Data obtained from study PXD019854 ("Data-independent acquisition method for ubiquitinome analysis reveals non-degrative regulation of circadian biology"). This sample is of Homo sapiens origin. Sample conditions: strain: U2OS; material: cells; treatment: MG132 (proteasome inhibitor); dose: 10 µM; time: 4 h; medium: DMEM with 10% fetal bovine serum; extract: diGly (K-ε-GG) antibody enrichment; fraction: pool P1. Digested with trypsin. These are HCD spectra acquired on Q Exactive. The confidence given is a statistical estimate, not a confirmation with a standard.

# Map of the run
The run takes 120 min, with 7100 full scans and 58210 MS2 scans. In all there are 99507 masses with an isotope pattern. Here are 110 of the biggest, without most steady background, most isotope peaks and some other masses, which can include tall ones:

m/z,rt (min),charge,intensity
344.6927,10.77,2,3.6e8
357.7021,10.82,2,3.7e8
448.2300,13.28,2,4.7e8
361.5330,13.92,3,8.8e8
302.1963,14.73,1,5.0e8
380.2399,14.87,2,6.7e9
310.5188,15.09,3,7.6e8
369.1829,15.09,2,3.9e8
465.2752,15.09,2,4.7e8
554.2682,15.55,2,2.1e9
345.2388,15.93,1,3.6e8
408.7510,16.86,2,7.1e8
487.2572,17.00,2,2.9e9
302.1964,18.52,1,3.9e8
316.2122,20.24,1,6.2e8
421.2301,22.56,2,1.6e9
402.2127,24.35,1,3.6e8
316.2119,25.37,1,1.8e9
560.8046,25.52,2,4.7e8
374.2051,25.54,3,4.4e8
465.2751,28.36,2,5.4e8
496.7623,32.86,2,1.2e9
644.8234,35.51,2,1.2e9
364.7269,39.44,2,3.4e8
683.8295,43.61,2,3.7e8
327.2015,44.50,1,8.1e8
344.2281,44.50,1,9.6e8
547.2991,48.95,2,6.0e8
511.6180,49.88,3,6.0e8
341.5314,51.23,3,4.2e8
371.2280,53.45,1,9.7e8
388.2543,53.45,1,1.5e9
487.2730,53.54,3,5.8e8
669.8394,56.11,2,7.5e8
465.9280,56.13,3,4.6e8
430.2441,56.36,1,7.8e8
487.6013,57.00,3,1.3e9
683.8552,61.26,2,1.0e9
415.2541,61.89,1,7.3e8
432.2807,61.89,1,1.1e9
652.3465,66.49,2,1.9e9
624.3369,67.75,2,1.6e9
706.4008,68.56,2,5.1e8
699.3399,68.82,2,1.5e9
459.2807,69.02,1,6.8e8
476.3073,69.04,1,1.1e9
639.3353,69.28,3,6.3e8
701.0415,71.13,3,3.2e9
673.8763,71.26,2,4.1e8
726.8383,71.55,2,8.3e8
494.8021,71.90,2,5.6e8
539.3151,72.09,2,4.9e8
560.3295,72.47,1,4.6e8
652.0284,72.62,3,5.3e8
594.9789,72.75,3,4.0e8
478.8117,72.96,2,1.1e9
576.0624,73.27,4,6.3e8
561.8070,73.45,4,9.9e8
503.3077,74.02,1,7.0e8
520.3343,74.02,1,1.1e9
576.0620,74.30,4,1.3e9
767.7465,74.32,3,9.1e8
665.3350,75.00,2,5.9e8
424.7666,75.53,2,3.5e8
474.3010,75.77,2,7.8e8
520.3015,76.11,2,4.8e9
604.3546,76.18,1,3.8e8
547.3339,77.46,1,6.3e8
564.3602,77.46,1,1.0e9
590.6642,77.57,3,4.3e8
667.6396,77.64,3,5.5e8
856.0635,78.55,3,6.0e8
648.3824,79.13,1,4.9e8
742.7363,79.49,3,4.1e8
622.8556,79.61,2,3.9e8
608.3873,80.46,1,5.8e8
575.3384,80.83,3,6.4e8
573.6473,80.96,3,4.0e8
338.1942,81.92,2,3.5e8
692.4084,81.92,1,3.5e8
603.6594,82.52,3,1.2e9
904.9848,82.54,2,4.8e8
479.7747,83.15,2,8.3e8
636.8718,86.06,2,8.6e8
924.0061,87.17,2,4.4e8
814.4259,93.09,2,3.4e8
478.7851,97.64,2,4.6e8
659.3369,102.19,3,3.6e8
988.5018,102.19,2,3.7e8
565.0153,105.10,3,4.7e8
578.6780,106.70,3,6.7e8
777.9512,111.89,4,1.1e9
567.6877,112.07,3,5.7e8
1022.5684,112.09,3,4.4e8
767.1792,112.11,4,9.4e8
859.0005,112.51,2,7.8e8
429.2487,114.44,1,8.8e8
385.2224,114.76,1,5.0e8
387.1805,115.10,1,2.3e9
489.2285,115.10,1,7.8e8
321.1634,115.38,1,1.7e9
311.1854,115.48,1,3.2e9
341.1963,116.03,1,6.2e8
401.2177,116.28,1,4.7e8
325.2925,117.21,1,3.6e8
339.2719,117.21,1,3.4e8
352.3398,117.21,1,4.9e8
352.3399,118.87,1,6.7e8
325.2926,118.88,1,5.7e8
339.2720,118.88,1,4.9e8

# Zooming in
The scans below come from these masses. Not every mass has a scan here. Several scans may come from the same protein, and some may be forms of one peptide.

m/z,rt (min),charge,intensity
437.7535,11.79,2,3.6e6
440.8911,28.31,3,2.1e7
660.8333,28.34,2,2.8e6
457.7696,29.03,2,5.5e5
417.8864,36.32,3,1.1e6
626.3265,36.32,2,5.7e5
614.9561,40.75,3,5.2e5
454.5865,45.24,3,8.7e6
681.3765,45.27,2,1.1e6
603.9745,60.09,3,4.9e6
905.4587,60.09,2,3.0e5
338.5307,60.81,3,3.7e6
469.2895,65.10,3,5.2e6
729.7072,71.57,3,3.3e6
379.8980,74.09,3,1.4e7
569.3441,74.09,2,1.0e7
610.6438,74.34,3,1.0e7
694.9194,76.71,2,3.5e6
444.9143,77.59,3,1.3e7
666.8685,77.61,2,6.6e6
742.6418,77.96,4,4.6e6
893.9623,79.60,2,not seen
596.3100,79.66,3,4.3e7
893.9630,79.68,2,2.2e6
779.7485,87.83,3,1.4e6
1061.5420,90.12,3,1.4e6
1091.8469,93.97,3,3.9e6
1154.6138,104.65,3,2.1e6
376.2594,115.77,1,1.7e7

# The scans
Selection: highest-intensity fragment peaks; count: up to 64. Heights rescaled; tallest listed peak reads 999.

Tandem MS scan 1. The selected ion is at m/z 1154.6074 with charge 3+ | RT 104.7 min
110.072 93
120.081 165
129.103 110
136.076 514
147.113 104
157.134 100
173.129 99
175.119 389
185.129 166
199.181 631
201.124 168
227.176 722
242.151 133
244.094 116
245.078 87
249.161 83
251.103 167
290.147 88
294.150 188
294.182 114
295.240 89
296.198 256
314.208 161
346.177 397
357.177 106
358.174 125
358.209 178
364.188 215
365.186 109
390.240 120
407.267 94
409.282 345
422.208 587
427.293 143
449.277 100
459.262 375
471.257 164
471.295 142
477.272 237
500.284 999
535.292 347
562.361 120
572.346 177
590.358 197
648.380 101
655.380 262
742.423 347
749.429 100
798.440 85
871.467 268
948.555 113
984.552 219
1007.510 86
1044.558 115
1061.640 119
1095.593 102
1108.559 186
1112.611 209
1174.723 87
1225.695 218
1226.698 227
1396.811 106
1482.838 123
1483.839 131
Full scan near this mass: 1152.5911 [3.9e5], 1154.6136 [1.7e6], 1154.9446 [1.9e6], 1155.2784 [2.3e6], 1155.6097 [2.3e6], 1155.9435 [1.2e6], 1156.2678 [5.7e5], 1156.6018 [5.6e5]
Peaks accounted for: y1 +R 175.119, y2 +D 290.147, y4 +PL 500.284, y5 +K(+114.04) 742.423, y6 +E 871.467, y7 +L 984.552, y8 +Q 1112.611, y9 +I 1225.695, y12 +SGI 1482.838, b2 +IL 227.176, b3 +Y 390.240, b4 +S 477.272, b5 +L 590.358, y8-NH3 1095.593, b4-H2O 459.262, b5-H2O 572.346, a2 199.181, a4 449.277, a5 562.361, internal-SL-CO 173.129, internal-SL 201.124, internal-IQ 242.151, internal-NE 244.094, internal-YS 251.103, internal-SLI-H2O 296.198, internal-SLI 314.208, internal-LYS-H2O 346.177, internal-INE 357.177, internal-LYS 364.188, imm F 120.081, imm Y 136.076, y9 isotope 1226.698, y12 isotope 1483.839
Top hit: ILYSLIDSADGQFSINELSGIIQLEK(+114.04)PLDR, high
From: Protocadherin Fat 1 (FAT1, Q14517)

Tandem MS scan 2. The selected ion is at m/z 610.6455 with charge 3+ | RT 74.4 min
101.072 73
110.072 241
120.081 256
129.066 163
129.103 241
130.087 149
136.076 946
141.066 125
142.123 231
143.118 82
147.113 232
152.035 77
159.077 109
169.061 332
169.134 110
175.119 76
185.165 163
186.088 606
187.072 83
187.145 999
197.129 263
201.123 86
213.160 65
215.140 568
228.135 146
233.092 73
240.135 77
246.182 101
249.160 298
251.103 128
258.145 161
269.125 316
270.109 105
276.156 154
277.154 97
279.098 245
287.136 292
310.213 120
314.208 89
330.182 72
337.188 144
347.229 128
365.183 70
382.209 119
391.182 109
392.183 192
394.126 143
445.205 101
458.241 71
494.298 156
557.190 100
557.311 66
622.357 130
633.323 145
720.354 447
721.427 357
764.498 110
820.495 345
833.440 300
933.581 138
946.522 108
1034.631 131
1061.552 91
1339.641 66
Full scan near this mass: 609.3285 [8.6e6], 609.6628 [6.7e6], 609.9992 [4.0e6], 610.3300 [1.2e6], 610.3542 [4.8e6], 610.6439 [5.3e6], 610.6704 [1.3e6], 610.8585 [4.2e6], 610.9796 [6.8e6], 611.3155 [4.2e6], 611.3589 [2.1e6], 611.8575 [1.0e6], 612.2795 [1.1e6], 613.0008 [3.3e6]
Peaks accounted for: y1 +K 147.113, y2 +E 276.156, y3 +D 391.182, y4 +K(+114.04) 633.323, y5 +S 720.354, y6 +L 833.440, y7 +L 946.522, y8 +D 1061.552, y10 +DY 1339.641, b2 +IT 215.140, y1-H2O 129.103, y1-NH3 130.087, y2-H2O 258.145, b2-H2O 197.129, b3-H2O 310.213, a2 187.145, internal-LLS 314.208, internal-LYD 392.183, internal-DYD 394.126, internal-SK(+114.04)D 445.205, internal-YDYD 557.190, imm Y 136.076
Top hit: ITLYDYDLLSK(+114.04)DEK, very high
From: Dysferlin (DYSF, O75923)
Likely co-fragmented peptide: GQTLVVQFTVK [z=2] - b2 186.088, y2 246.182, b3 287.136, y3 347.229, y4 494.298, y5 622.357, y6 721.427, y7 820.495, y8 933.581, y9 1034.631

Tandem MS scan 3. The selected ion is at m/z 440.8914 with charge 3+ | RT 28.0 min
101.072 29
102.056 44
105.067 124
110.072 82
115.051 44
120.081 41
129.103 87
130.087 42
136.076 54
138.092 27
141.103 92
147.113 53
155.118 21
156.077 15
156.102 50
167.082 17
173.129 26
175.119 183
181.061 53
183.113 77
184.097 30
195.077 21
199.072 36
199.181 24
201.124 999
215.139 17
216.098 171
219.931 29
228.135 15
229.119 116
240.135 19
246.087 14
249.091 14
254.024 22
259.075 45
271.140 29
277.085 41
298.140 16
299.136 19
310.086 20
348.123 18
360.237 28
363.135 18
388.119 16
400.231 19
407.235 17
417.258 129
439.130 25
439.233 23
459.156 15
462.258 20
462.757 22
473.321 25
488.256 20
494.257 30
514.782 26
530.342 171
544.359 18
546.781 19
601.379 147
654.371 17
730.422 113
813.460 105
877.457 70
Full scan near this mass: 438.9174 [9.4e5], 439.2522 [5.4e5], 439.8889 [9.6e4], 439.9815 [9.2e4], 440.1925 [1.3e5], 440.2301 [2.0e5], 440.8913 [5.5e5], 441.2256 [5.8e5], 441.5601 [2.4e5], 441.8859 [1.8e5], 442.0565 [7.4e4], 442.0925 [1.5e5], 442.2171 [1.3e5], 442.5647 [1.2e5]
Peaks accounted for: y1 +R 175.119, y2 +K(+114.04) 417.258, y3 +L 530.342, y4 +A 601.379, y5 +E 730.422, y6 +M(+15.99) 877.457, y6++ 439.233, y8++ +SQ 546.781, b2 +DL 229.119, y2-NH3 400.231, y6-CH4SO 813.460, y6-CH4SO++ 407.235, y7-H2O++ 494.257, y8-CH4SO++ 514.782, b3-H2O 298.140, a2 201.124, internal-SQ 216.098, internal-M(+15.99)E-CO 249.091, internal-M(+15.99)E-H2O 259.075, internal-M(+15.99)E 277.085, internal-M(+15.99)EA 348.123, internal-SQM(+15.99) 363.135, imm Q 101.072, imm E 102.056
Top hit: DLSQM(+15.99)EALK(+114.04)R, very high
From: Dysferlin (DYSF, O75923)

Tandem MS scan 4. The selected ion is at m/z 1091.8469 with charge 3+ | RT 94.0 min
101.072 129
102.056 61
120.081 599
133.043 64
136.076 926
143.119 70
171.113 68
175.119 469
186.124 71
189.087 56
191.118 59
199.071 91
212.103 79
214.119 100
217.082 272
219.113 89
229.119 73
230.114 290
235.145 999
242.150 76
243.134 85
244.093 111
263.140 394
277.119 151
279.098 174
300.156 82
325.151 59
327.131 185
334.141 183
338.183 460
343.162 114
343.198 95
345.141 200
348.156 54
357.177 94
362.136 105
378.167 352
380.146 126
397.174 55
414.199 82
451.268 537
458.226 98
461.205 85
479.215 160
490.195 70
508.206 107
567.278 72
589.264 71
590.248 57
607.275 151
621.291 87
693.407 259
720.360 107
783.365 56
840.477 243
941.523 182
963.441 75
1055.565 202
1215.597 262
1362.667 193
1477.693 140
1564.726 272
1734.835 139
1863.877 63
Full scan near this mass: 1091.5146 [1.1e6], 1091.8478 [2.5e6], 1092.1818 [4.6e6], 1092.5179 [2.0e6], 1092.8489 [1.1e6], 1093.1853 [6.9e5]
Peaks accounted for: y1 +R 175.119, y2 +Y 338.183, y3 +L 451.268, y4 +K(+114.04) 693.407, y5 +F 840.477, y6 +T 941.523, y7 +N 1055.565, y8 +C(+57.02) 1215.597, y9 +F 1362.667, y10 +D 1477.693, y11 +S 1564.726, y13 +GL 1734.835, y14 +E 1863.877, b2 +VY 263.140, b3 +D 378.167, b4 +T 479.215, b5 +Q 607.275, b6 +L 720.360, b8 +EN 963.441, b4-H2O 461.205, b5-H2O 589.264, b5-NH3 590.248, a2 235.145, internal-GL-CO 143.119, internal-GL 171.113, internal-NV-CO 186.124, internal-DT-CO 189.087, internal-AF-CO 191.118, internal-DT-H2O 199.071, internal-TQ-H2O 212.103, internal-NV 214.119, internal-DT 217.082, internal-AF 219.113, internal-VE 229.119, internal-TQ 230.114, internal-QL 242.150, internal-LE 243.134, internal-EN 244.093, internal-FE 277.119, internal-YD 279.098, internal-VEA 300.156, internal-ENV-H2O 325.151, internal-DTQ-H2O 327.131, internal-FEG 334.141, internal-ENV 343.162, internal-TQL 343.198, internal-DTQ 345.141, internal-EAF 348.156, internal-LEN 357.177, internal-YDT-H2O 362.136, internal-YDT 380.146, internal-NVEA 414.199, internal-DTQL 458.226, internal-YDTQ 508.206, imm Q 101.072, imm E 102.056, imm F 120.081, imm C(cam) 133.043, imm Y 136.076
Top hit: VYDTQLENVEAFEGLSDFC(+57.02)NTFK(+114.04)LYR as its M+1 isotope, very high
From: Dysferlin (DYSF, O75923)

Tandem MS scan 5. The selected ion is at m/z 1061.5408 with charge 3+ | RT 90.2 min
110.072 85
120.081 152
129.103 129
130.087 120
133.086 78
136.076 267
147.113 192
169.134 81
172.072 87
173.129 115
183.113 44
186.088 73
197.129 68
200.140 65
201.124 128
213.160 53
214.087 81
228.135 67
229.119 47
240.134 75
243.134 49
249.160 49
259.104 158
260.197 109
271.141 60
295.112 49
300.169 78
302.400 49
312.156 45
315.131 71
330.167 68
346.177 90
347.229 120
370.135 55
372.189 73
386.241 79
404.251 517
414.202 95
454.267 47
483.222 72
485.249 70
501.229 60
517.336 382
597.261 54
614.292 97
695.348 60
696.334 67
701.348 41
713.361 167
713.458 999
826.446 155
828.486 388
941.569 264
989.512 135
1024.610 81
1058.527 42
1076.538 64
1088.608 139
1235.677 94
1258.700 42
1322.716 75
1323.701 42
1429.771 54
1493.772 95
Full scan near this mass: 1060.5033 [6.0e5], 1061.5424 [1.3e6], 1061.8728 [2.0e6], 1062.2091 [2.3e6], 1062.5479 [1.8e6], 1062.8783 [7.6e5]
Peaks accounted for: y1 +K 147.113, y2 +I 260.197, y3 +S 347.229, y4 +G 404.251, y5 +L 517.336, y7 +PV 713.458, y8 +D 828.486, y9 +I 941.569, y10 +M(+15.99) 1088.608, y11 +F 1235.677, y12 +S 1322.716, y14 +GN 1493.772, b2 +GK(+114.04) 300.169, b4 +NA 485.249, b5 +E 614.292, b6 +V 713.361, b7 +L 826.446, b8 +Y 989.512, b9 +S 1076.538, y1-H2O 129.103, y1-NH3 130.087, y4-H2O 386.241, y10-CH4SO 1024.610, y14-CH4SO 1429.771, b5-NH3 597.261, b6-H2O 695.348, b6-NH3 696.334, b9-H2O 1058.527, internal-PV-CO 169.134, internal-GN 172.072, internal-SI-CO 173.129, internal-SI-H2O 183.113, internal-NA 186.088, internal-PV 197.129, internal-NI-CO 200.140, internal-SI 201.124, internal-VL 213.160, internal-NI 228.135, internal-EV 229.119, internal-IE 243.134, internal-SGN 259.104, internal-FM(+15.99) 295.112, internal-DPV 312.156, internal-NAE 315.131, internal-SIE 330.167, internal-SGNI 372.189, internal-NAEV 414.202, internal-PVLGS 454.267, imm F 120.081, imm Y 136.076
Top hit: GK(+114.04)NAEVLYSIESGNIGNSFM(+15.99)IDPVLGSIK, very high
From: Protocadherin Fat 1 (FAT1, Q14517)

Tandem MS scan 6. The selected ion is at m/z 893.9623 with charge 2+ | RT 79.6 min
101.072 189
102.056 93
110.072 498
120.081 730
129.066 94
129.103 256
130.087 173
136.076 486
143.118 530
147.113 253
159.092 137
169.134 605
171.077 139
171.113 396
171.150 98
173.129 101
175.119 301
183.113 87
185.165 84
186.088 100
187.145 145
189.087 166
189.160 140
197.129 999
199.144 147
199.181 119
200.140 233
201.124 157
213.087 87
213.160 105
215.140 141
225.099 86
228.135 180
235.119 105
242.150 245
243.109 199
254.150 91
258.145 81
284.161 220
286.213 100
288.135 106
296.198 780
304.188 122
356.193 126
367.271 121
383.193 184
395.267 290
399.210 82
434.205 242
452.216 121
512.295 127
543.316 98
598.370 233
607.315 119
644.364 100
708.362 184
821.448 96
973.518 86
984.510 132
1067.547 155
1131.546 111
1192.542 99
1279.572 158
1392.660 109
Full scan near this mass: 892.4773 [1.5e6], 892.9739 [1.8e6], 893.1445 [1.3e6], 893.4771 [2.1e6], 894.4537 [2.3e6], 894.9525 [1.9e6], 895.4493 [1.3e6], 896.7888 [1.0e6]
Peaks accounted for: y1 +R 175.119, y3 +SH 399.210, y4 +I 512.295, y9 1192.542, y10 +S 1279.572, y11 +L 1392.660, b2 +PV 197.129, b3 +V 296.198, b4 +V 395.267, a2 169.134, a4 367.271, imm E 102.056, imm H 110.072, imm Y 136.076, imm W 159.092
Top hit: PVVVLSSYWEDISHR, very high
From: Dysferlin (DYSF, O75923)

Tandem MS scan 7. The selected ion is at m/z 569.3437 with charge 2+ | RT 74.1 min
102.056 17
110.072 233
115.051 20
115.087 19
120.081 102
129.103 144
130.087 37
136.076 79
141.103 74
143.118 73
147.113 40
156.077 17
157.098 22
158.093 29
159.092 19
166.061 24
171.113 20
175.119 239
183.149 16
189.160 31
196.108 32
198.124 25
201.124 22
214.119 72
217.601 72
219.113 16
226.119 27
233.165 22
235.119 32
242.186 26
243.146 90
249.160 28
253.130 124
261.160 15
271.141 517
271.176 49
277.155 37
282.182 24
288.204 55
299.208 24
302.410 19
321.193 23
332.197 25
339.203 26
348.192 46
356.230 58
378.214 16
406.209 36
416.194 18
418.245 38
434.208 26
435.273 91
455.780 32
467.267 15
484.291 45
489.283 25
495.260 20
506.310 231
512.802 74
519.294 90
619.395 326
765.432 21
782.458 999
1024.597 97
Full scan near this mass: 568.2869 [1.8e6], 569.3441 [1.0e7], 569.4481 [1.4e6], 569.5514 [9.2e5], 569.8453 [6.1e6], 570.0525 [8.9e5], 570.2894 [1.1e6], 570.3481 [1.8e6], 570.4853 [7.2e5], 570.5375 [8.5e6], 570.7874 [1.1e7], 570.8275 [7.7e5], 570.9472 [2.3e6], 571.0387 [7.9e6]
Peaks accounted for: y1 +R 175.119, y2 +L 288.204, y3 +F 435.273, y4 +A 506.310, y5 +L 619.395, y6 +Y 782.458, y7 +K(+114.04) 1024.597, y7++ 512.802, b2 +LK(+114.04) 356.230, b3 +Y 519.294, y1-NH3 158.093, y2-NH3 271.176, y3-NH3 418.245, y4-NH3 489.283, y6-NH3 765.432, b2-NH3 339.203, internal-AF 219.113, internal-FL-CO 233.165, internal-YL-CO 249.160, internal-FL 261.160, internal-YL 277.155, internal-LAF 332.197, internal-YLA 348.192, internal-K(+114.04)Y-CO 378.214, internal-K(+114.04)Y 406.209, internal-YLAF 495.260, imm F 120.081, imm Y 136.076
Top hit: LK(+114.04)YLAFLR, very high
From: Large ribosomal subunit protein uL13 (RPL13A, P40429)

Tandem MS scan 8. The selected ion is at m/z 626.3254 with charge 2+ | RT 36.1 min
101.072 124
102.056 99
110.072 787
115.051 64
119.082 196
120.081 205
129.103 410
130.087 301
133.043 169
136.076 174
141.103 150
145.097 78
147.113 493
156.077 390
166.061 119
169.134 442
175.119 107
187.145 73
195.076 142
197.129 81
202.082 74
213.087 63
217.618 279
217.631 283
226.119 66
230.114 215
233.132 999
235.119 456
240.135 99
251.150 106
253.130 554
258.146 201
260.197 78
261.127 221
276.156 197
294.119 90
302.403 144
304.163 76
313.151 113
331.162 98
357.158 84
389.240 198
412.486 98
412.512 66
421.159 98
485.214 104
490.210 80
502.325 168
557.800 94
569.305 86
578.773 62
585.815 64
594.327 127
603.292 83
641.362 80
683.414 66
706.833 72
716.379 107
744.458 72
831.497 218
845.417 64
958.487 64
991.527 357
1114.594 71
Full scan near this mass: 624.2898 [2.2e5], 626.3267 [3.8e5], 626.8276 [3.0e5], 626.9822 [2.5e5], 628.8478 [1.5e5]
Peaks accounted for: y1 +K 147.113, y2 +E 276.156, y3 +L 389.240, y4 +I 502.325, y5 +K(+114.04) 744.458, y6 +S 831.497, y7 +C(+57.02) 991.527, b2 +M(+15.99)L 261.127, b3 +C(+57.02) 421.159, y1-H2O 129.103, y1-NH3 130.087, y2-H2O 258.146, b2-CH4SO 197.129, b3-CH4SO 357.158, b7-H2O 958.487, a2 233.132, p-CH4SO++ 594.327, internal-C(+57.02)SK(+114.04) 490.210, internal-LC(+57.02)SK(+114.04) 603.292, imm E 102.056, imm C(cam) 133.043
Top hit: M(+15.99)LC(+57.02)SK(+114.04)ILEK, very high
From: Dysferlin (DYSF, O75923)

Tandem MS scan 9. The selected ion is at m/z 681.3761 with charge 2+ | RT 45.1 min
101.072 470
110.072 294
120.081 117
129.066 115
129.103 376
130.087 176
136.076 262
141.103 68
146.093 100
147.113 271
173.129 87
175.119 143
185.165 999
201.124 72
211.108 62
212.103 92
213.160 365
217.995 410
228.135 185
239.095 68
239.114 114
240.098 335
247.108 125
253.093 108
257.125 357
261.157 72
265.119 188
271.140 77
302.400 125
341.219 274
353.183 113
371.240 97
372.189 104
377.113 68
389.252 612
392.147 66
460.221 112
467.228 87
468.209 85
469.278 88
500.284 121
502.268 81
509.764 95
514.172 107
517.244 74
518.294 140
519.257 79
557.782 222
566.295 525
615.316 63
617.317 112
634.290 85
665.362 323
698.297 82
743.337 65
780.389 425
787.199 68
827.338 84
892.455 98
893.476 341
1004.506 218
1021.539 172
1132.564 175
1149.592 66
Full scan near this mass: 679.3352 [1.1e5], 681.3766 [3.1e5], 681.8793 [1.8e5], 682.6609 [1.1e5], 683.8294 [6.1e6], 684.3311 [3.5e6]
Peaks accounted for: y1 +K 147.113, y2 +K(+114.04) 389.252, y3 +E 518.294, y4 +F 665.362, y5 +D 780.389, y6 +L 893.476, y7 +Q 1021.539, y8 +Q 1149.592, b2 +IV 213.160, b3 +Q 341.219, b4 +Q 469.278, y1-H2O 129.103, y1-NH3 130.087, y2-H2O 371.240, y3-H2O 500.284, y7-NH3 1004.506, y7-H2O++ 502.268, y8-NH3 1132.564, y8-H2O++ 566.295, a2 185.165, internal-VQ 228.135, internal-QQ 257.125, internal-EK(+114.04) 372.189, internal-DFE 392.147, internal-FEK(+114.04) 519.257, imm Q 101.072, imm F 120.081
Top hit: IVQQLDFEK(+114.04)K, very high
From: Protocadherin Fat 1 (FAT1, Q14517)

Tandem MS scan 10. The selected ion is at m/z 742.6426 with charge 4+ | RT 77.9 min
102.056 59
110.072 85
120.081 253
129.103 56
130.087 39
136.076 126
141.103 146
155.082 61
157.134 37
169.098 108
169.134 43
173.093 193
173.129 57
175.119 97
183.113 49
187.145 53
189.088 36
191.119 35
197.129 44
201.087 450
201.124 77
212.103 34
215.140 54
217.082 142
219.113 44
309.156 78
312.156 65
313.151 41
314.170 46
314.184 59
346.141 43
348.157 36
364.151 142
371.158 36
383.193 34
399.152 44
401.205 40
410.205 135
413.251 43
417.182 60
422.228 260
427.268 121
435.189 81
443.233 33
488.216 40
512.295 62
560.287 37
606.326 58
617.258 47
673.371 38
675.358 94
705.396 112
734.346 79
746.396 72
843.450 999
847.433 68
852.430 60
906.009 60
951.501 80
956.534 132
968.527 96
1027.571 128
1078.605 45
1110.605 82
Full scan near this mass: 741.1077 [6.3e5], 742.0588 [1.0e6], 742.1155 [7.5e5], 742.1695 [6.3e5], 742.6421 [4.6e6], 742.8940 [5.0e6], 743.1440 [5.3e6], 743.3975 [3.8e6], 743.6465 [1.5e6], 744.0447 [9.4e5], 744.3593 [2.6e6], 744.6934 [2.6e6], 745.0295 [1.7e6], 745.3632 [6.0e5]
Peaks accounted for: y1 +R 175.119, y4 +SHL 512.295, y5 +Y 675.358, y6 +A 746.396, y7 +P 843.450, y7++ 422.228, y8 +I 956.534, y9 +A 1027.571, y15++ 906.009, y19++ 1110.605, b2 +AE 201.087, b3 +I 314.170, b4 +S 401.205, y19-CH4SO++ 1078.605, b4-H2O 383.193, a2 173.093, internal-AP-CO 141.103, internal-AP 169.098, internal-PV-CO 169.134, internal-IS-CO 173.129, internal-IS-H2O 183.113, internal-SE-CO 189.088, internal-FA-CO 191.119, internal-PV 197.129, internal-IS 201.124, internal-PN 212.103, internal-SE 217.082, internal-FA 219.113, internal-PPN 309.156, internal-PNT 313.151, internal-K(+114.04)A 314.184, internal-SEF-H2O 346.141, internal-EFA 348.157, internal-SEF 364.151, internal-PPNT 410.205, internal-VK(+114.04)A 413.251, internal-K(+114.04)AI 427.268, internal-SEFA 435.189, internal-PVVM(+15.99) 443.233, internal-M(+15.99)VK(+114.04)A 560.287, internal-PPNTPV 606.326, imm E 102.056, imm H 110.072, imm F 120.081, imm Y 136.076
Top hit: AEISEFAPPNTPVVM(+15.99)VK(+114.04)AIPAYSHLR, high
From: Protocadherin Fat 1 (FAT1, Q14517)

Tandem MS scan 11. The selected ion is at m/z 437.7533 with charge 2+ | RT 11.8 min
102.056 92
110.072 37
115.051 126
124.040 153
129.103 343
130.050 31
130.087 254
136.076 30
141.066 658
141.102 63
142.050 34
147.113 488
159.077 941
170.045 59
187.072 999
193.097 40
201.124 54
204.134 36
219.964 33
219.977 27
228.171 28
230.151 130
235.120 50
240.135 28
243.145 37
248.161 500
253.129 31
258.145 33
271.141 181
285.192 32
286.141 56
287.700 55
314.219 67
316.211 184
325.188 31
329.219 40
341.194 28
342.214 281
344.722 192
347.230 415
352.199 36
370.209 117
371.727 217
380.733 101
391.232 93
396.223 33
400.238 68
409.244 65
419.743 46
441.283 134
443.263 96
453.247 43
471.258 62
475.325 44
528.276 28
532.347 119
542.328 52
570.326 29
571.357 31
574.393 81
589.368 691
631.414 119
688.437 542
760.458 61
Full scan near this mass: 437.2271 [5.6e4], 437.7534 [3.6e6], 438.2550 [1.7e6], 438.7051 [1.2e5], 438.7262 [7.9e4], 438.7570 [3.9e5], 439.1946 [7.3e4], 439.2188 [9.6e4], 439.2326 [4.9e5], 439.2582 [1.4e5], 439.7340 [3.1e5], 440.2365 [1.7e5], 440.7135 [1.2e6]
Peaks accounted for: y1 +K 147.113, y2 +T 248.161, y3 +V 347.230, y4 +K(+114.04) 589.368, y5 +V 688.437, y5++ 344.722, y6++ +E 409.244, b2 +GE 187.072, b3 +V 286.141, b4 +K(+114.04) 528.276, y1-H2O 129.103, y1-NH3 130.087, y2-H2O 230.151, y3-H2O 329.219, y4-H2O 571.357, y6-H2O++ 400.238, a2 159.077, a3 258.145, internal-VT 201.124, internal-VK(+114.04)-CO 314.219, internal-VK(+114.04) 342.214, internal-VK(+114.04)V 441.283, internal-K(+114.04)VT 443.263, internal-EVK(+114.04)-H2O 453.247, internal-EVK(+114.04) 471.258, internal-VK(+114.04)VT 542.328, internal-EVK(+114.04)V 570.326, imm E 102.056
Top hit: GEVK(+114.04)VTK, very high
From: Protocadherin Fat 1 (FAT1, Q14517)

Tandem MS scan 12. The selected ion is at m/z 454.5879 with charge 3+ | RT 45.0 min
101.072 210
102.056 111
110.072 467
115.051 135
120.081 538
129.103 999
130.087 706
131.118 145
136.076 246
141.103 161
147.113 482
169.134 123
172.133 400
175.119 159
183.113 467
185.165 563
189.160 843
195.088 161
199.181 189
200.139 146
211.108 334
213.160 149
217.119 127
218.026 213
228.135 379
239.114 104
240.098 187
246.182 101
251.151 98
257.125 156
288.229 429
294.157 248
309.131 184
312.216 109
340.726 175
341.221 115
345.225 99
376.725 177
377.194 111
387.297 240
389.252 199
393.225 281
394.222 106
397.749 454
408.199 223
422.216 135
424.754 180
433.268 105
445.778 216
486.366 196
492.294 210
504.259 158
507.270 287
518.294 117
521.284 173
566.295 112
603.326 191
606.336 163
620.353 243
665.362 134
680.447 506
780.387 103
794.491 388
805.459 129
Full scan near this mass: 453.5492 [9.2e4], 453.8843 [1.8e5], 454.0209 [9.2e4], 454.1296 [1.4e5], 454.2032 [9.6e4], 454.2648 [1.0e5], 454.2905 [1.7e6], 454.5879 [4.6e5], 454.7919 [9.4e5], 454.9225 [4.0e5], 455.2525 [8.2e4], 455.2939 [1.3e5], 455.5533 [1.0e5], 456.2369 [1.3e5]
The same neutral mass as scan 9, at another charge and at about the same time. The peaks in common include scan 9's b2, b3, y1, y2, y3, y4 and y5.
Peaks accounted for: y1 +K 147.113, y2 +K(+114.04) 389.252, y3 +E 518.294, y4 +F 665.362, y5 +D 780.387, b2 +IV 213.160, b3 +Q 341.221, y1-H2O 129.103, y1-NH3 130.087, y8-H2O++ 566.295, a2 185.165, imm Q 101.072, imm E 102.056, imm F 120.081
Top hit: IVQQLDFEK(+114.04)K, very high
From: Protocadherin Fat 1 (FAT1, Q14517)

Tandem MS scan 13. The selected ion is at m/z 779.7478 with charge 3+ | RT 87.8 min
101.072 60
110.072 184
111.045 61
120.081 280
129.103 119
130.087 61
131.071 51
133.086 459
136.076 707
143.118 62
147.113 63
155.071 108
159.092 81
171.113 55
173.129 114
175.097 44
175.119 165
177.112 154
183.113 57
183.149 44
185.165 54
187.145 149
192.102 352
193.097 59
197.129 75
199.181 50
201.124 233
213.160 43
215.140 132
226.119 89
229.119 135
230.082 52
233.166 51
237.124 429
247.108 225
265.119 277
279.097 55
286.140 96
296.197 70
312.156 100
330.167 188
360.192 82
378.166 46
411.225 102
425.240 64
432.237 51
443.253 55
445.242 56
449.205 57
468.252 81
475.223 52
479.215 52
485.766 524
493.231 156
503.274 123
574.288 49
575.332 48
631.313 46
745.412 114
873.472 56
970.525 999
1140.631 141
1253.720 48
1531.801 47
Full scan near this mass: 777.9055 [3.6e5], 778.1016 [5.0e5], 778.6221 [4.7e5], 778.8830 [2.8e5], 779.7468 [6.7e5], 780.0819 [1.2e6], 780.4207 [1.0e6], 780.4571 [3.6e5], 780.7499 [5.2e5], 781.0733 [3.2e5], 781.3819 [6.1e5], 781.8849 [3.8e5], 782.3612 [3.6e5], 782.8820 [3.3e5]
Peaks accounted for: y1 +R 175.119, y3 +AW 432.237, y4 +A 503.274, y5 +K(+114.04) 745.412, y6 +Q 873.472, y7 +P 970.525, y7++ 485.766, y9 +GI 1140.631, y10 +L 1253.720, y12 +YD 1531.801, b2 +YT 265.119, b4 +LN(+0.98) 493.231, b2-H2O 247.108, b3-H2O 360.192, b4-H2O 475.223, a2 237.124, internal-LG-CO 143.118, internal-LG 171.113, internal-TV-CO 173.129, internal-TV-H2O 183.113, internal-TL-CO 187.145, internal-TL-H2O 197.129, internal-TV 201.124, internal-TL 215.140, internal-PQ 226.119, internal-LN(+0.98) 229.119, internal-YD 279.097, internal-DLG 286.140, internal-TLN(+0.98)-H2O 312.156, internal-TLN(+0.98) 330.167, internal-VYD 378.166, internal-TLN(+0.98)I 443.253, internal-YDLG 449.205, internal-TVYD 479.215, imm Q 101.072, imm Y 136.076, imm W 159.092
Top hit: YTLN(+0.98)ITVYDLGIPQK(+114.04)AAWR, high
From: Protocadherin Fat 1 (FAT1, Q14517)

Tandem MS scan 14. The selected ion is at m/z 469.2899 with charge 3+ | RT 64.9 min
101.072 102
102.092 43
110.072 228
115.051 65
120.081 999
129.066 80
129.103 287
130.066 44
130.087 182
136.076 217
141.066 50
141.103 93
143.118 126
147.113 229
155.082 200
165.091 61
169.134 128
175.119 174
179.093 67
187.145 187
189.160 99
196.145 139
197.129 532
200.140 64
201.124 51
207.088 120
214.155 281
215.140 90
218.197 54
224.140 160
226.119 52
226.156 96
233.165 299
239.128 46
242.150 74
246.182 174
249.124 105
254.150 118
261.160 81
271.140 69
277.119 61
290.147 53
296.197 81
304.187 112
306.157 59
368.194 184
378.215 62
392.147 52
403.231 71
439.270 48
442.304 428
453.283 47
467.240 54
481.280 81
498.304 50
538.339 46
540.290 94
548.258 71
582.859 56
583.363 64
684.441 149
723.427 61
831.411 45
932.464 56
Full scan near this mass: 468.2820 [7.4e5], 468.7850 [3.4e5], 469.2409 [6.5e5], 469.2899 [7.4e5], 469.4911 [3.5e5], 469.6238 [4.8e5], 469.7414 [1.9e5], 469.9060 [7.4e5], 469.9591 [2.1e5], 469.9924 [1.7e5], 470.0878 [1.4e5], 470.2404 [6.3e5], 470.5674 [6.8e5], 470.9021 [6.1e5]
Peaks accounted for: y1 +K 147.113, y2 +V 246.182, y4 +PV 442.304, y5 +K(+114.04) 684.441, y10++ 582.859, b2 +QL 242.150, y1-H2O 129.103, y1-NH3 130.087, b2-H2O 224.140, b4-H2O 378.215, a1 101.072, a2 214.155, internal-PGV 254.150, internal-GVN 271.140, internal-PVV 296.197, internal-PGVN 368.194, internal-K(+114.04)PV 439.270, internal-IK(+114.04)P 453.283, internal-PGVNI 481.280, internal-K(+114.04)PVV 538.339, y10++ isotope 583.363
Top hit: QLPGVNIK(+114.04)PVVK, high
From: Dysferlin (DYSF, O75923)

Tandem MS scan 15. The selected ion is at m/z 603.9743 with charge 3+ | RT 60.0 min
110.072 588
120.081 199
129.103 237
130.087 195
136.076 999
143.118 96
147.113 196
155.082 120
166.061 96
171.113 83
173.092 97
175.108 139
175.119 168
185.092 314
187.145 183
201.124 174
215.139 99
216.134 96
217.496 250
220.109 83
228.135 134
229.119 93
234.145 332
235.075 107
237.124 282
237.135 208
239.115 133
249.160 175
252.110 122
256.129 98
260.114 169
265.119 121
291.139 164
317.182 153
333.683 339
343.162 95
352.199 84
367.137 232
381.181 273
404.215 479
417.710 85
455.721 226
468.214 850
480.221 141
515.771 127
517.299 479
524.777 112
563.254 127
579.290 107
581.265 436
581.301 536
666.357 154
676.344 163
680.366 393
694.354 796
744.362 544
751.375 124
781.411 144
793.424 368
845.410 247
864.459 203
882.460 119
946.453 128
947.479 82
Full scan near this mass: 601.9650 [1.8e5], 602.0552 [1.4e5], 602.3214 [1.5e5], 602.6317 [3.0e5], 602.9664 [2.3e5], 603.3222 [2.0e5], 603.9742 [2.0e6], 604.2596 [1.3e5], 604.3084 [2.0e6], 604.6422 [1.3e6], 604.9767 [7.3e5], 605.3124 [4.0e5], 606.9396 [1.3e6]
Peaks accounted for: y1 +K 147.113, y2 +S 234.145, y3 +M(+15.99) 381.181, y4 +S 468.214, y5 +L 581.301, y6 +Y 744.362, y7 +T 845.410, y8 +T 946.453, b2 +LT 215.139, b3 +H 352.199, b5 +ND 581.265, b5++ 291.139, b6 +I 694.354, b7 +V 793.424, b8 +A 864.459, y1-H2O 129.103, y1-NH3 130.087, y2-H2O 216.134, y3-CH4SO 317.182, y4-CH4SO 404.215, y5-CH4SO 517.299, y6-CH4SO 680.366, y7-CH4SO 781.411, y8-CH4SO 882.460, b5-H2O 563.254, b6-H2O 676.344, b10-H2O++ 524.777, a2 187.145, a6 666.357, internal-VA-CO 143.118, internal-AT-H2O 155.082, internal-VA 171.113, internal-AT 173.092, internal-LS 201.124, internal-DI 229.119, internal-SM(+15.99) 235.075, internal-TY-CO 237.124, internal-TH 239.115, internal-HN 252.110, internal-TY 265.119, internal-NDI 343.162, internal-HND 367.137, internal-HNDI 480.221, imm H 110.072, imm Y 136.076
Top hit: LTHNDIVATTYLSM(+15.99)SK, very high
From: Dysferlin (DYSF, O75923)

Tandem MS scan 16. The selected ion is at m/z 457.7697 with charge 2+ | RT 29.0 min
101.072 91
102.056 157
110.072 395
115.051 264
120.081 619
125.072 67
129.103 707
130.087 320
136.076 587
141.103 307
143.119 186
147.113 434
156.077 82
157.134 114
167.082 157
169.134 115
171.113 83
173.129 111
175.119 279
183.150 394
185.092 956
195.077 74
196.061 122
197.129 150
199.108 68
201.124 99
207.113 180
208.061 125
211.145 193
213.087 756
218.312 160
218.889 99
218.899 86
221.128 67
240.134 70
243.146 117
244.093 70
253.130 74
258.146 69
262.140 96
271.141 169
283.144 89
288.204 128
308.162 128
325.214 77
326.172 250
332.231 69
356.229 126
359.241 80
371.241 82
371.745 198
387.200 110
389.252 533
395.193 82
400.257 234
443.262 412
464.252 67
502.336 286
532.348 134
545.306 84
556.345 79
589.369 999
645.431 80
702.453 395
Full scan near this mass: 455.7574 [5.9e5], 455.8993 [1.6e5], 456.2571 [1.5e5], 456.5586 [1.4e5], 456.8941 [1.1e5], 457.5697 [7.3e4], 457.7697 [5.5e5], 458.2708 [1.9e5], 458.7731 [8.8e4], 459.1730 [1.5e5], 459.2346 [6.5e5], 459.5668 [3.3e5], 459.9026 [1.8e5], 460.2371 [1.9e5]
Peaks accounted for: y1 +K 147.113, y2 +K(+114.04) 389.252, y3 +L 502.336, y4 +S 589.369, y5 +L 702.453, y6++ +P 400.257, b2 +DP 213.087, b3 +L 326.172, y1-H2O 129.103, y1-NH3 130.087, y2-H2O 371.241, b2-H2O 195.077, b3-H2O 308.162, b4-H2O 395.193, a2 185.092, internal-SLK(+114.04) 443.262, internal-LSLK(+114.04) 556.345
Top hit: DPLSLK(+114.04)K, very high
From: Protocadherin Fat 1 (FAT1, Q14517)

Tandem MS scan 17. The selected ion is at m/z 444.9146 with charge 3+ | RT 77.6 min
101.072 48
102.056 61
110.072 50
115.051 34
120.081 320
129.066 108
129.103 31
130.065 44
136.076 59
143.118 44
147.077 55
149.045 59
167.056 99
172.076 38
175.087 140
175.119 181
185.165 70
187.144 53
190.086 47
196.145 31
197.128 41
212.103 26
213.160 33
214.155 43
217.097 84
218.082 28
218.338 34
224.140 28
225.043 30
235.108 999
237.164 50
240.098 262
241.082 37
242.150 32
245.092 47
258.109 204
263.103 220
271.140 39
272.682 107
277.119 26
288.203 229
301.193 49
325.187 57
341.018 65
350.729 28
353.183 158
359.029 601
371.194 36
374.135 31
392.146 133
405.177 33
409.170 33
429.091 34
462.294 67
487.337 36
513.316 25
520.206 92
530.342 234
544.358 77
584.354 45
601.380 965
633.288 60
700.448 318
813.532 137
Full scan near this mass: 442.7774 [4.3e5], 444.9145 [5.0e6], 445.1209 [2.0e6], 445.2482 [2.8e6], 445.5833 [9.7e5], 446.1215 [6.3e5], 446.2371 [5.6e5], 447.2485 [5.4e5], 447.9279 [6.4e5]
Peaks accounted for: y1 +R 175.119, y2 +L 288.203, y3 +K(+114.04) 530.342, y4 +A 601.380, y4++ 301.193, y5 +V 700.448, y5++ 350.729, y6 +L 813.532, b2 +DF 263.103, b3 +E 392.146, b4 +Q 520.206, b5 +L 633.288, y3-NH3 513.316, y4-NH3 584.354, b2-H2O 245.092, b3-H2O 374.135, a2 235.108, internal-LV-CO 185.165, internal-LV 213.160, internal-QL-CO 214.155, internal-EQ-H2O 240.098, internal-QL 242.150, internal-EQ 258.109, internal-FE 277.119, internal-EQL-H2O 353.183, internal-EQL 371.194, internal-FEQ 405.177, imm Q 101.072, imm E 102.056, imm F 120.081
Top hit: DFEQLVAK(+114.04)LR, very high
From: TBC1 domain family member 8B (TBC1D8B, Q0IIM8)

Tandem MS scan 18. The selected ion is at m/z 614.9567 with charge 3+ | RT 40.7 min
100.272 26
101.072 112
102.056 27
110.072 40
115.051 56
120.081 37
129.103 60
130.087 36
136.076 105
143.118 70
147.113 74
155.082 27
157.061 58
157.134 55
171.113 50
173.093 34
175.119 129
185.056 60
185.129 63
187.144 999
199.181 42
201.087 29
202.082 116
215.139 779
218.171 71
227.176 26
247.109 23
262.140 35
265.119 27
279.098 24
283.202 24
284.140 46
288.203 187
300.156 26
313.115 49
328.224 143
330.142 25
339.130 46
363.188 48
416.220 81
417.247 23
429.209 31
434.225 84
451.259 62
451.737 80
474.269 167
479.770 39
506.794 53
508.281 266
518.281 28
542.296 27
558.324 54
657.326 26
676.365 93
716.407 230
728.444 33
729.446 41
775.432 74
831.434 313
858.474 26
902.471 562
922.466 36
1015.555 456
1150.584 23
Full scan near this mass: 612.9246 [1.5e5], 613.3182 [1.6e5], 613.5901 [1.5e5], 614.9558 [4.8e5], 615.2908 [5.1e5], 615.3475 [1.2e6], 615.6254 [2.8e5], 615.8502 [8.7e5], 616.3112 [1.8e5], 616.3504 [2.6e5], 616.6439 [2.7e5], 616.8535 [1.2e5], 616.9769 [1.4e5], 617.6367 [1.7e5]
Peaks accounted for: y1 +K 147.113, y2 +D 262.140, y3 +T 363.188, y4 +A 434.225, y5 +K(+114.04) 676.365, y6 +V 775.432, y7 +M(+15.99) 922.466, y8++ +L 518.281, y9 +D 1150.584, y10++ +Y 657.326, b2 +SN 202.082, b3 +Q 330.142, y1-H2O 129.103, y1-NH3 130.087, y3-H2O++ 173.093, y4-H2O 416.220, y7-CH4SO 858.474, b2-NH3 185.056, b3-NH3 313.115, imm Q 101.072, imm E 102.056, imm Y 136.076
Top hit: SNQAEYDLM(+15.99)VK(+114.04)ATDK, very high
From: Protocadherin Fat 1 (FAT1, Q14517)

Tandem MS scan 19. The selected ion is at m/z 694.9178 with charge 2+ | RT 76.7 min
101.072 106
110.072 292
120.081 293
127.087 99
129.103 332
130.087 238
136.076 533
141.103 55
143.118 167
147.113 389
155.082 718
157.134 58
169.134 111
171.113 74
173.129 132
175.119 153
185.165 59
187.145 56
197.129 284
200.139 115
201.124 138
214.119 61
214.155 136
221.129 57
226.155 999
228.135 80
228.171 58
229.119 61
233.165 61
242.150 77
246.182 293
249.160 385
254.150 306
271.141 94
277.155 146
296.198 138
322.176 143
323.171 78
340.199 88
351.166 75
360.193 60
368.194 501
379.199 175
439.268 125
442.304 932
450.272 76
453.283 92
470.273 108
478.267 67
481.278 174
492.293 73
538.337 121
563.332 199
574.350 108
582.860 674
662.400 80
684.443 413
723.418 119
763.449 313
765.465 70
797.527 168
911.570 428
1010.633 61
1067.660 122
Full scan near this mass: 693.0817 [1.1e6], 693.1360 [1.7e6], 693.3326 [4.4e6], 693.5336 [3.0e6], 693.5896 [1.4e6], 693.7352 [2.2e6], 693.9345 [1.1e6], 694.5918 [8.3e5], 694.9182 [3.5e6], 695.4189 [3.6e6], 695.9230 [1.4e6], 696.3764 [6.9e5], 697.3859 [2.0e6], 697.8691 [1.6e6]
Compared with scan 14, this peptide measures about 17.03 Da lighter. The peaks in common include that scan's y1, y2, y4, y5 and y10++.
Peaks accounted for: y1 +K 147.113, y2 +V 246.182, y4 +PV 442.304, y5 +K(+114.04) 684.443, y6 +I 797.527, y7 +N 911.570, y8 +V 1010.633, y9 +G 1067.660, y10++ +P 582.860, b3 +(-17.03)-QLP 322.176, b4 +G 379.199, b5 +V 478.267, y1-H2O 129.103, y1-NH3 130.087, y2-H2O 228.171, y10-NH3++ 574.350, a2 197.129, a5 450.272, internal-PGV 254.150, internal-GVN 271.141, internal-PVV 296.198, internal-PGVN 368.194, internal-K(+114.04)PV 439.268, internal-IK(+114.04)P 453.283, internal-NIK(+114.04) 470.273, internal-PGVNI 481.278, internal-K(+114.04)PVV 538.337, internal-PGVNIK(+114.04) 723.418, imm Q 101.072
Top hit: (-17.03)-QLPGVNIK(+114.04)PVVK, very high
From: Dysferlin (DYSF, O75923)

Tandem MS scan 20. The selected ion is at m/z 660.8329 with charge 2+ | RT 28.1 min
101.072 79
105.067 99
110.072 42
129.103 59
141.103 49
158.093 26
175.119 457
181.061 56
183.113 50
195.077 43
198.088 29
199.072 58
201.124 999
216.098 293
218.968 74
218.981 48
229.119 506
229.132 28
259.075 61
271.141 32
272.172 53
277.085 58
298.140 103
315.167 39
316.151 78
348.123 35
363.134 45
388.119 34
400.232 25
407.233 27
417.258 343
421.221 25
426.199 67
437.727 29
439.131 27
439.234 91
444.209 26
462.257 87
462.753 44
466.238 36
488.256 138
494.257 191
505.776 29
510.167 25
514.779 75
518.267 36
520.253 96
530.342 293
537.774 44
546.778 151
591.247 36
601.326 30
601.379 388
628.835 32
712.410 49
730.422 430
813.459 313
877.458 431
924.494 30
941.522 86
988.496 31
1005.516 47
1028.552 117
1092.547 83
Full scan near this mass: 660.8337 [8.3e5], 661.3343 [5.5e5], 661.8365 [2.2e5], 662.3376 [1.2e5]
Same neutral mass as scan 3, in a different charge state and at about the same time. Recurring here: scan 3's y1, y2, y3, y4, y5, y6, y6++ and y8++.
Peaks accounted for: y1 +R 175.119, y2 +K(+114.04) 417.258, y3 +L 530.342, y4 +A 601.379, y5 +E 730.422, y6 +M(+15.99) 877.458, y6++ 439.234, y7 +Q 1005.516, y8 +S 1092.547, y8++ 546.778, b2 +DL 229.119, b3 +S 316.151, b4 +Q 444.209, b5 +M(+15.99) 591.247, y1-NH3 158.093, y2-NH3 400.232, y5-H2O 712.410, y6-CH4SO 813.459, y6-CH4SO++ 407.233, y7-CH4SO 941.522, y7-NH3 988.496, y7-H2O++ 494.257, y8-CH4SO 1028.552, y8-CH4SO++ 514.779, y8-H2O++ 537.774, b3-H2O 298.140, b4-H2O 426.199, a2 201.124, p-CH4SO++ 628.835, internal-SQ-H2O 198.088, internal-SQ 216.098, internal-M(+15.99)E-H2O 259.075, internal-M(+15.99)E 277.085, internal-M(+15.99)EA 348.123, internal-SQM(+15.99) 363.134, imm Q 101.072
Top hit: DLSQM(+15.99)EALK(+114.04)R, very high
From: Dysferlin (DYSF, O75923)

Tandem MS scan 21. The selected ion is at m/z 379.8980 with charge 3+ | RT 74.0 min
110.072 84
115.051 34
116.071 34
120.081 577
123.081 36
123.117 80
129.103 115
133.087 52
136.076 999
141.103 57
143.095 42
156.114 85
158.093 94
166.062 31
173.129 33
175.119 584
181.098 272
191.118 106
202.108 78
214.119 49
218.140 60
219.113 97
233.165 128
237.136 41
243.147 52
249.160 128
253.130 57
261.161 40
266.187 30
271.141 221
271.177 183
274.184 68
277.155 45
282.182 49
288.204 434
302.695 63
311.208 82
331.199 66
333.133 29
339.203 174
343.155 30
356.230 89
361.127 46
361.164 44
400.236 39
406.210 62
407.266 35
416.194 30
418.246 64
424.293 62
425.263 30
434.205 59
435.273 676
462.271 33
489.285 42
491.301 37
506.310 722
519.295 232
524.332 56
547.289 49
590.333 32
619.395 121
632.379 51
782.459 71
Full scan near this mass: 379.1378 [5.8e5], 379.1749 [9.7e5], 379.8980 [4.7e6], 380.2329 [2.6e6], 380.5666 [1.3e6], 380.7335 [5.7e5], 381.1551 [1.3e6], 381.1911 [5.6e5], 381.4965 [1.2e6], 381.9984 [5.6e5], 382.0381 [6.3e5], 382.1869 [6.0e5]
The same neutral mass as scan 7, in a different charge state and at about the same time. Recurring here: scan 7's b2, b3, y1, y2, y3, y4, y5 and y6.
Peaks accounted for: y1 +R 175.119, y2 +L 288.204, y3 +F 435.273, y3++ 218.140, y4 +A 506.310, y5 +L 619.395, y6 +Y 782.459, b2 +LK(+114.04) 356.230, b3 +Y 519.295, b4 +L 632.379, y1-NH3 158.093, y2-NH3 271.177, y3-NH3 418.246, y4-NH3 489.285, b2-NH3 339.203, a3 491.301, internal-AF-CO 191.118, internal-AF 219.113, internal-FL-CO 233.165, internal-YL-CO 249.160, internal-FL 261.161, internal-YL 277.155, internal-K(+114.04)Y 406.210, internal-K(+114.04)YLA 590.333, imm F 120.081, imm Y 136.076
Top hit: LK(+114.04)YLAFLR, very high
From: Large ribosomal subunit protein uL13 (RPL13A, P40429)

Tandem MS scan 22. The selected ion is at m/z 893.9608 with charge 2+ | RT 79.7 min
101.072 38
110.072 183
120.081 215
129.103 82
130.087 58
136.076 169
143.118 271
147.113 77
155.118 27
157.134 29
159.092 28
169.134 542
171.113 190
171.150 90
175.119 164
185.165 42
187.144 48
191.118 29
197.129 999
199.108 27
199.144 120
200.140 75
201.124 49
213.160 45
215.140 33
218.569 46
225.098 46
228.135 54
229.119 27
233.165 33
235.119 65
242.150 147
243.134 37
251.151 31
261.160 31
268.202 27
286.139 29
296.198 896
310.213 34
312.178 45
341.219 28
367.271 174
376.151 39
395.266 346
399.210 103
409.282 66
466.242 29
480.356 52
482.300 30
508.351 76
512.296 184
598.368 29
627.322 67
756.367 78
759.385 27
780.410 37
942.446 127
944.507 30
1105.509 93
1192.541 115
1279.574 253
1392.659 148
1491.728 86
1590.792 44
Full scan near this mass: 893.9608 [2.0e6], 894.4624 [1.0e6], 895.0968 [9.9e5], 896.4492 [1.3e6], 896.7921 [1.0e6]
Same precursor as scan 6 and at about the same time. The peaks in common include that scan's b3, b4, y1, y3, y4, y9, y10 and y11.
Peaks accounted for: y1 +R 175.119, y2 +H 312.178, y3 +S 399.210, y4 +I 512.296, y5 +D 627.322, y6 +E 756.367, y7 +W 942.446, y8 +Y 1105.509, y9 +S 1192.541, y10 +S 1279.574, y11 +L 1392.659, y12 +V 1491.728, y13 +V 1590.792, b2 +PV 197.129, b3 +V 296.198, b4 +V 395.266, b5 +L 508.351, a2 169.134, a3 268.202, a4 367.271, a5 480.356, internal-VV-CO 171.150, internal-VL-CO 185.165, internal-VV 199.144, internal-LS 201.124, internal-VL 213.160, internal-SH 225.098, internal-DI 229.119, imm H 110.072, imm Y 136.076, imm W 159.092
Top hit: PVVVLSSYWEDISHR, very high
From: Dysferlin (DYSF, O75923)

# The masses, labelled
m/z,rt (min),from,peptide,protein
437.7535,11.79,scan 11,GEVK(+114.04)VTK,FAT1
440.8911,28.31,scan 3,DLSQM(+15.99)EALK(+114.04)R,DYSF
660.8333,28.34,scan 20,DLSQM(+15.99)EALK(+114.04)R,DYSF
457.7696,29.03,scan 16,DPLSLK(+114.04)K,FAT1
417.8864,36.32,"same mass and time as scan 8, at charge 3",M(+15.99)LC(+57.02)SK(+114.04)ILEK,DYSF
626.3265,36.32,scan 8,M(+15.99)LC(+57.02)SK(+114.04)ILEK,DYSF
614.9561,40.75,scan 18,SNQAEYDLM(+15.99)VK(+114.04)ATDK,FAT1
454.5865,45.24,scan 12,IVQQLDFEK(+114.04)K,FAT1
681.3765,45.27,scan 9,IVQQLDFEK(+114.04)K,FAT1
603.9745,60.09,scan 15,LTHNDIVATTYLSM(+15.99)SK,DYSF
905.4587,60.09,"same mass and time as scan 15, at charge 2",LTHNDIVATTYLSM(+15.99)SK,DYSF
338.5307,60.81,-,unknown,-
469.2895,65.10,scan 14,QLPGVNIK(+114.04)PVVK,DYSF
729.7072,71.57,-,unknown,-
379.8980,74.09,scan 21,LK(+114.04)YLAFLR,RPL13A
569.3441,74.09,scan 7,LK(+114.04)YLAFLR,RPL13A
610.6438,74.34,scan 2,ITLYDYDLLSK(+114.04)DEK,DYSF
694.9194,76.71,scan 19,(-17.03)-QLPGVNIK(+114.04)PVVK,DYSF
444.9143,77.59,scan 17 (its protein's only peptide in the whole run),DFEQLVAK(+114.04)LR,TBC1D8B (rests on one peptide)
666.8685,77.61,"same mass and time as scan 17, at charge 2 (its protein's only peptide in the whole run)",DFEQLVAK(+114.04)LR,TBC1D8B (rests on one peptide)
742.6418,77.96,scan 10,AEISEFAPPNTPVVM(+15.99)VK(+114.04)AIPAYSHLR,FAT1
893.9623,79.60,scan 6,PVVVLSSYWEDISHR,DYSF
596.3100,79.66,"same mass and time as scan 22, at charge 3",PVVVLSSYWEDISHR,DYSF
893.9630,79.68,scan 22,PVVVLSSYWEDISHR,DYSF
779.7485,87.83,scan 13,YTLN(+0.98)ITVYDLGIPQK(+114.04)AAWR,FAT1
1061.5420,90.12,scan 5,GK(+114.04)NAEVLYSIESGNIGNSFM(+15.99)IDPVLGSIK,FAT1
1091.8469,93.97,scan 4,VYDTQLENVEAFEGLSDFC(+57.02)NTFK(+114.04)LYR as its M+1 isotope,DYSF
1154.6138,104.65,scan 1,ILYSLIDSADGQFSINELSGIIQLEK(+114.04)PLDR,FAT1
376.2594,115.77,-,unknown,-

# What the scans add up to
- Scans 1, 5, 9, 10, 11, 12, 13, 16 and 18: 8 peptides of Protocadherin Fat 1 (FAT1, Q14517). These scans cover residues 374-399, 788-806, 985-994, 1498-1504, 1592-1620, 1628-1642, 3160-3189 and 3390-3396 of its 4588 residues.
- Scans 2, 3, 4, 6, 8, 14, 15, 19, 20 and 22: 7 peptides of Dysferlin (DYSF, O75923). These scans cover residues 231-242, 428-436, 469-484, 657-671, 1049-1058, 1504-1529 and 1645-1658 of its 2080 residues.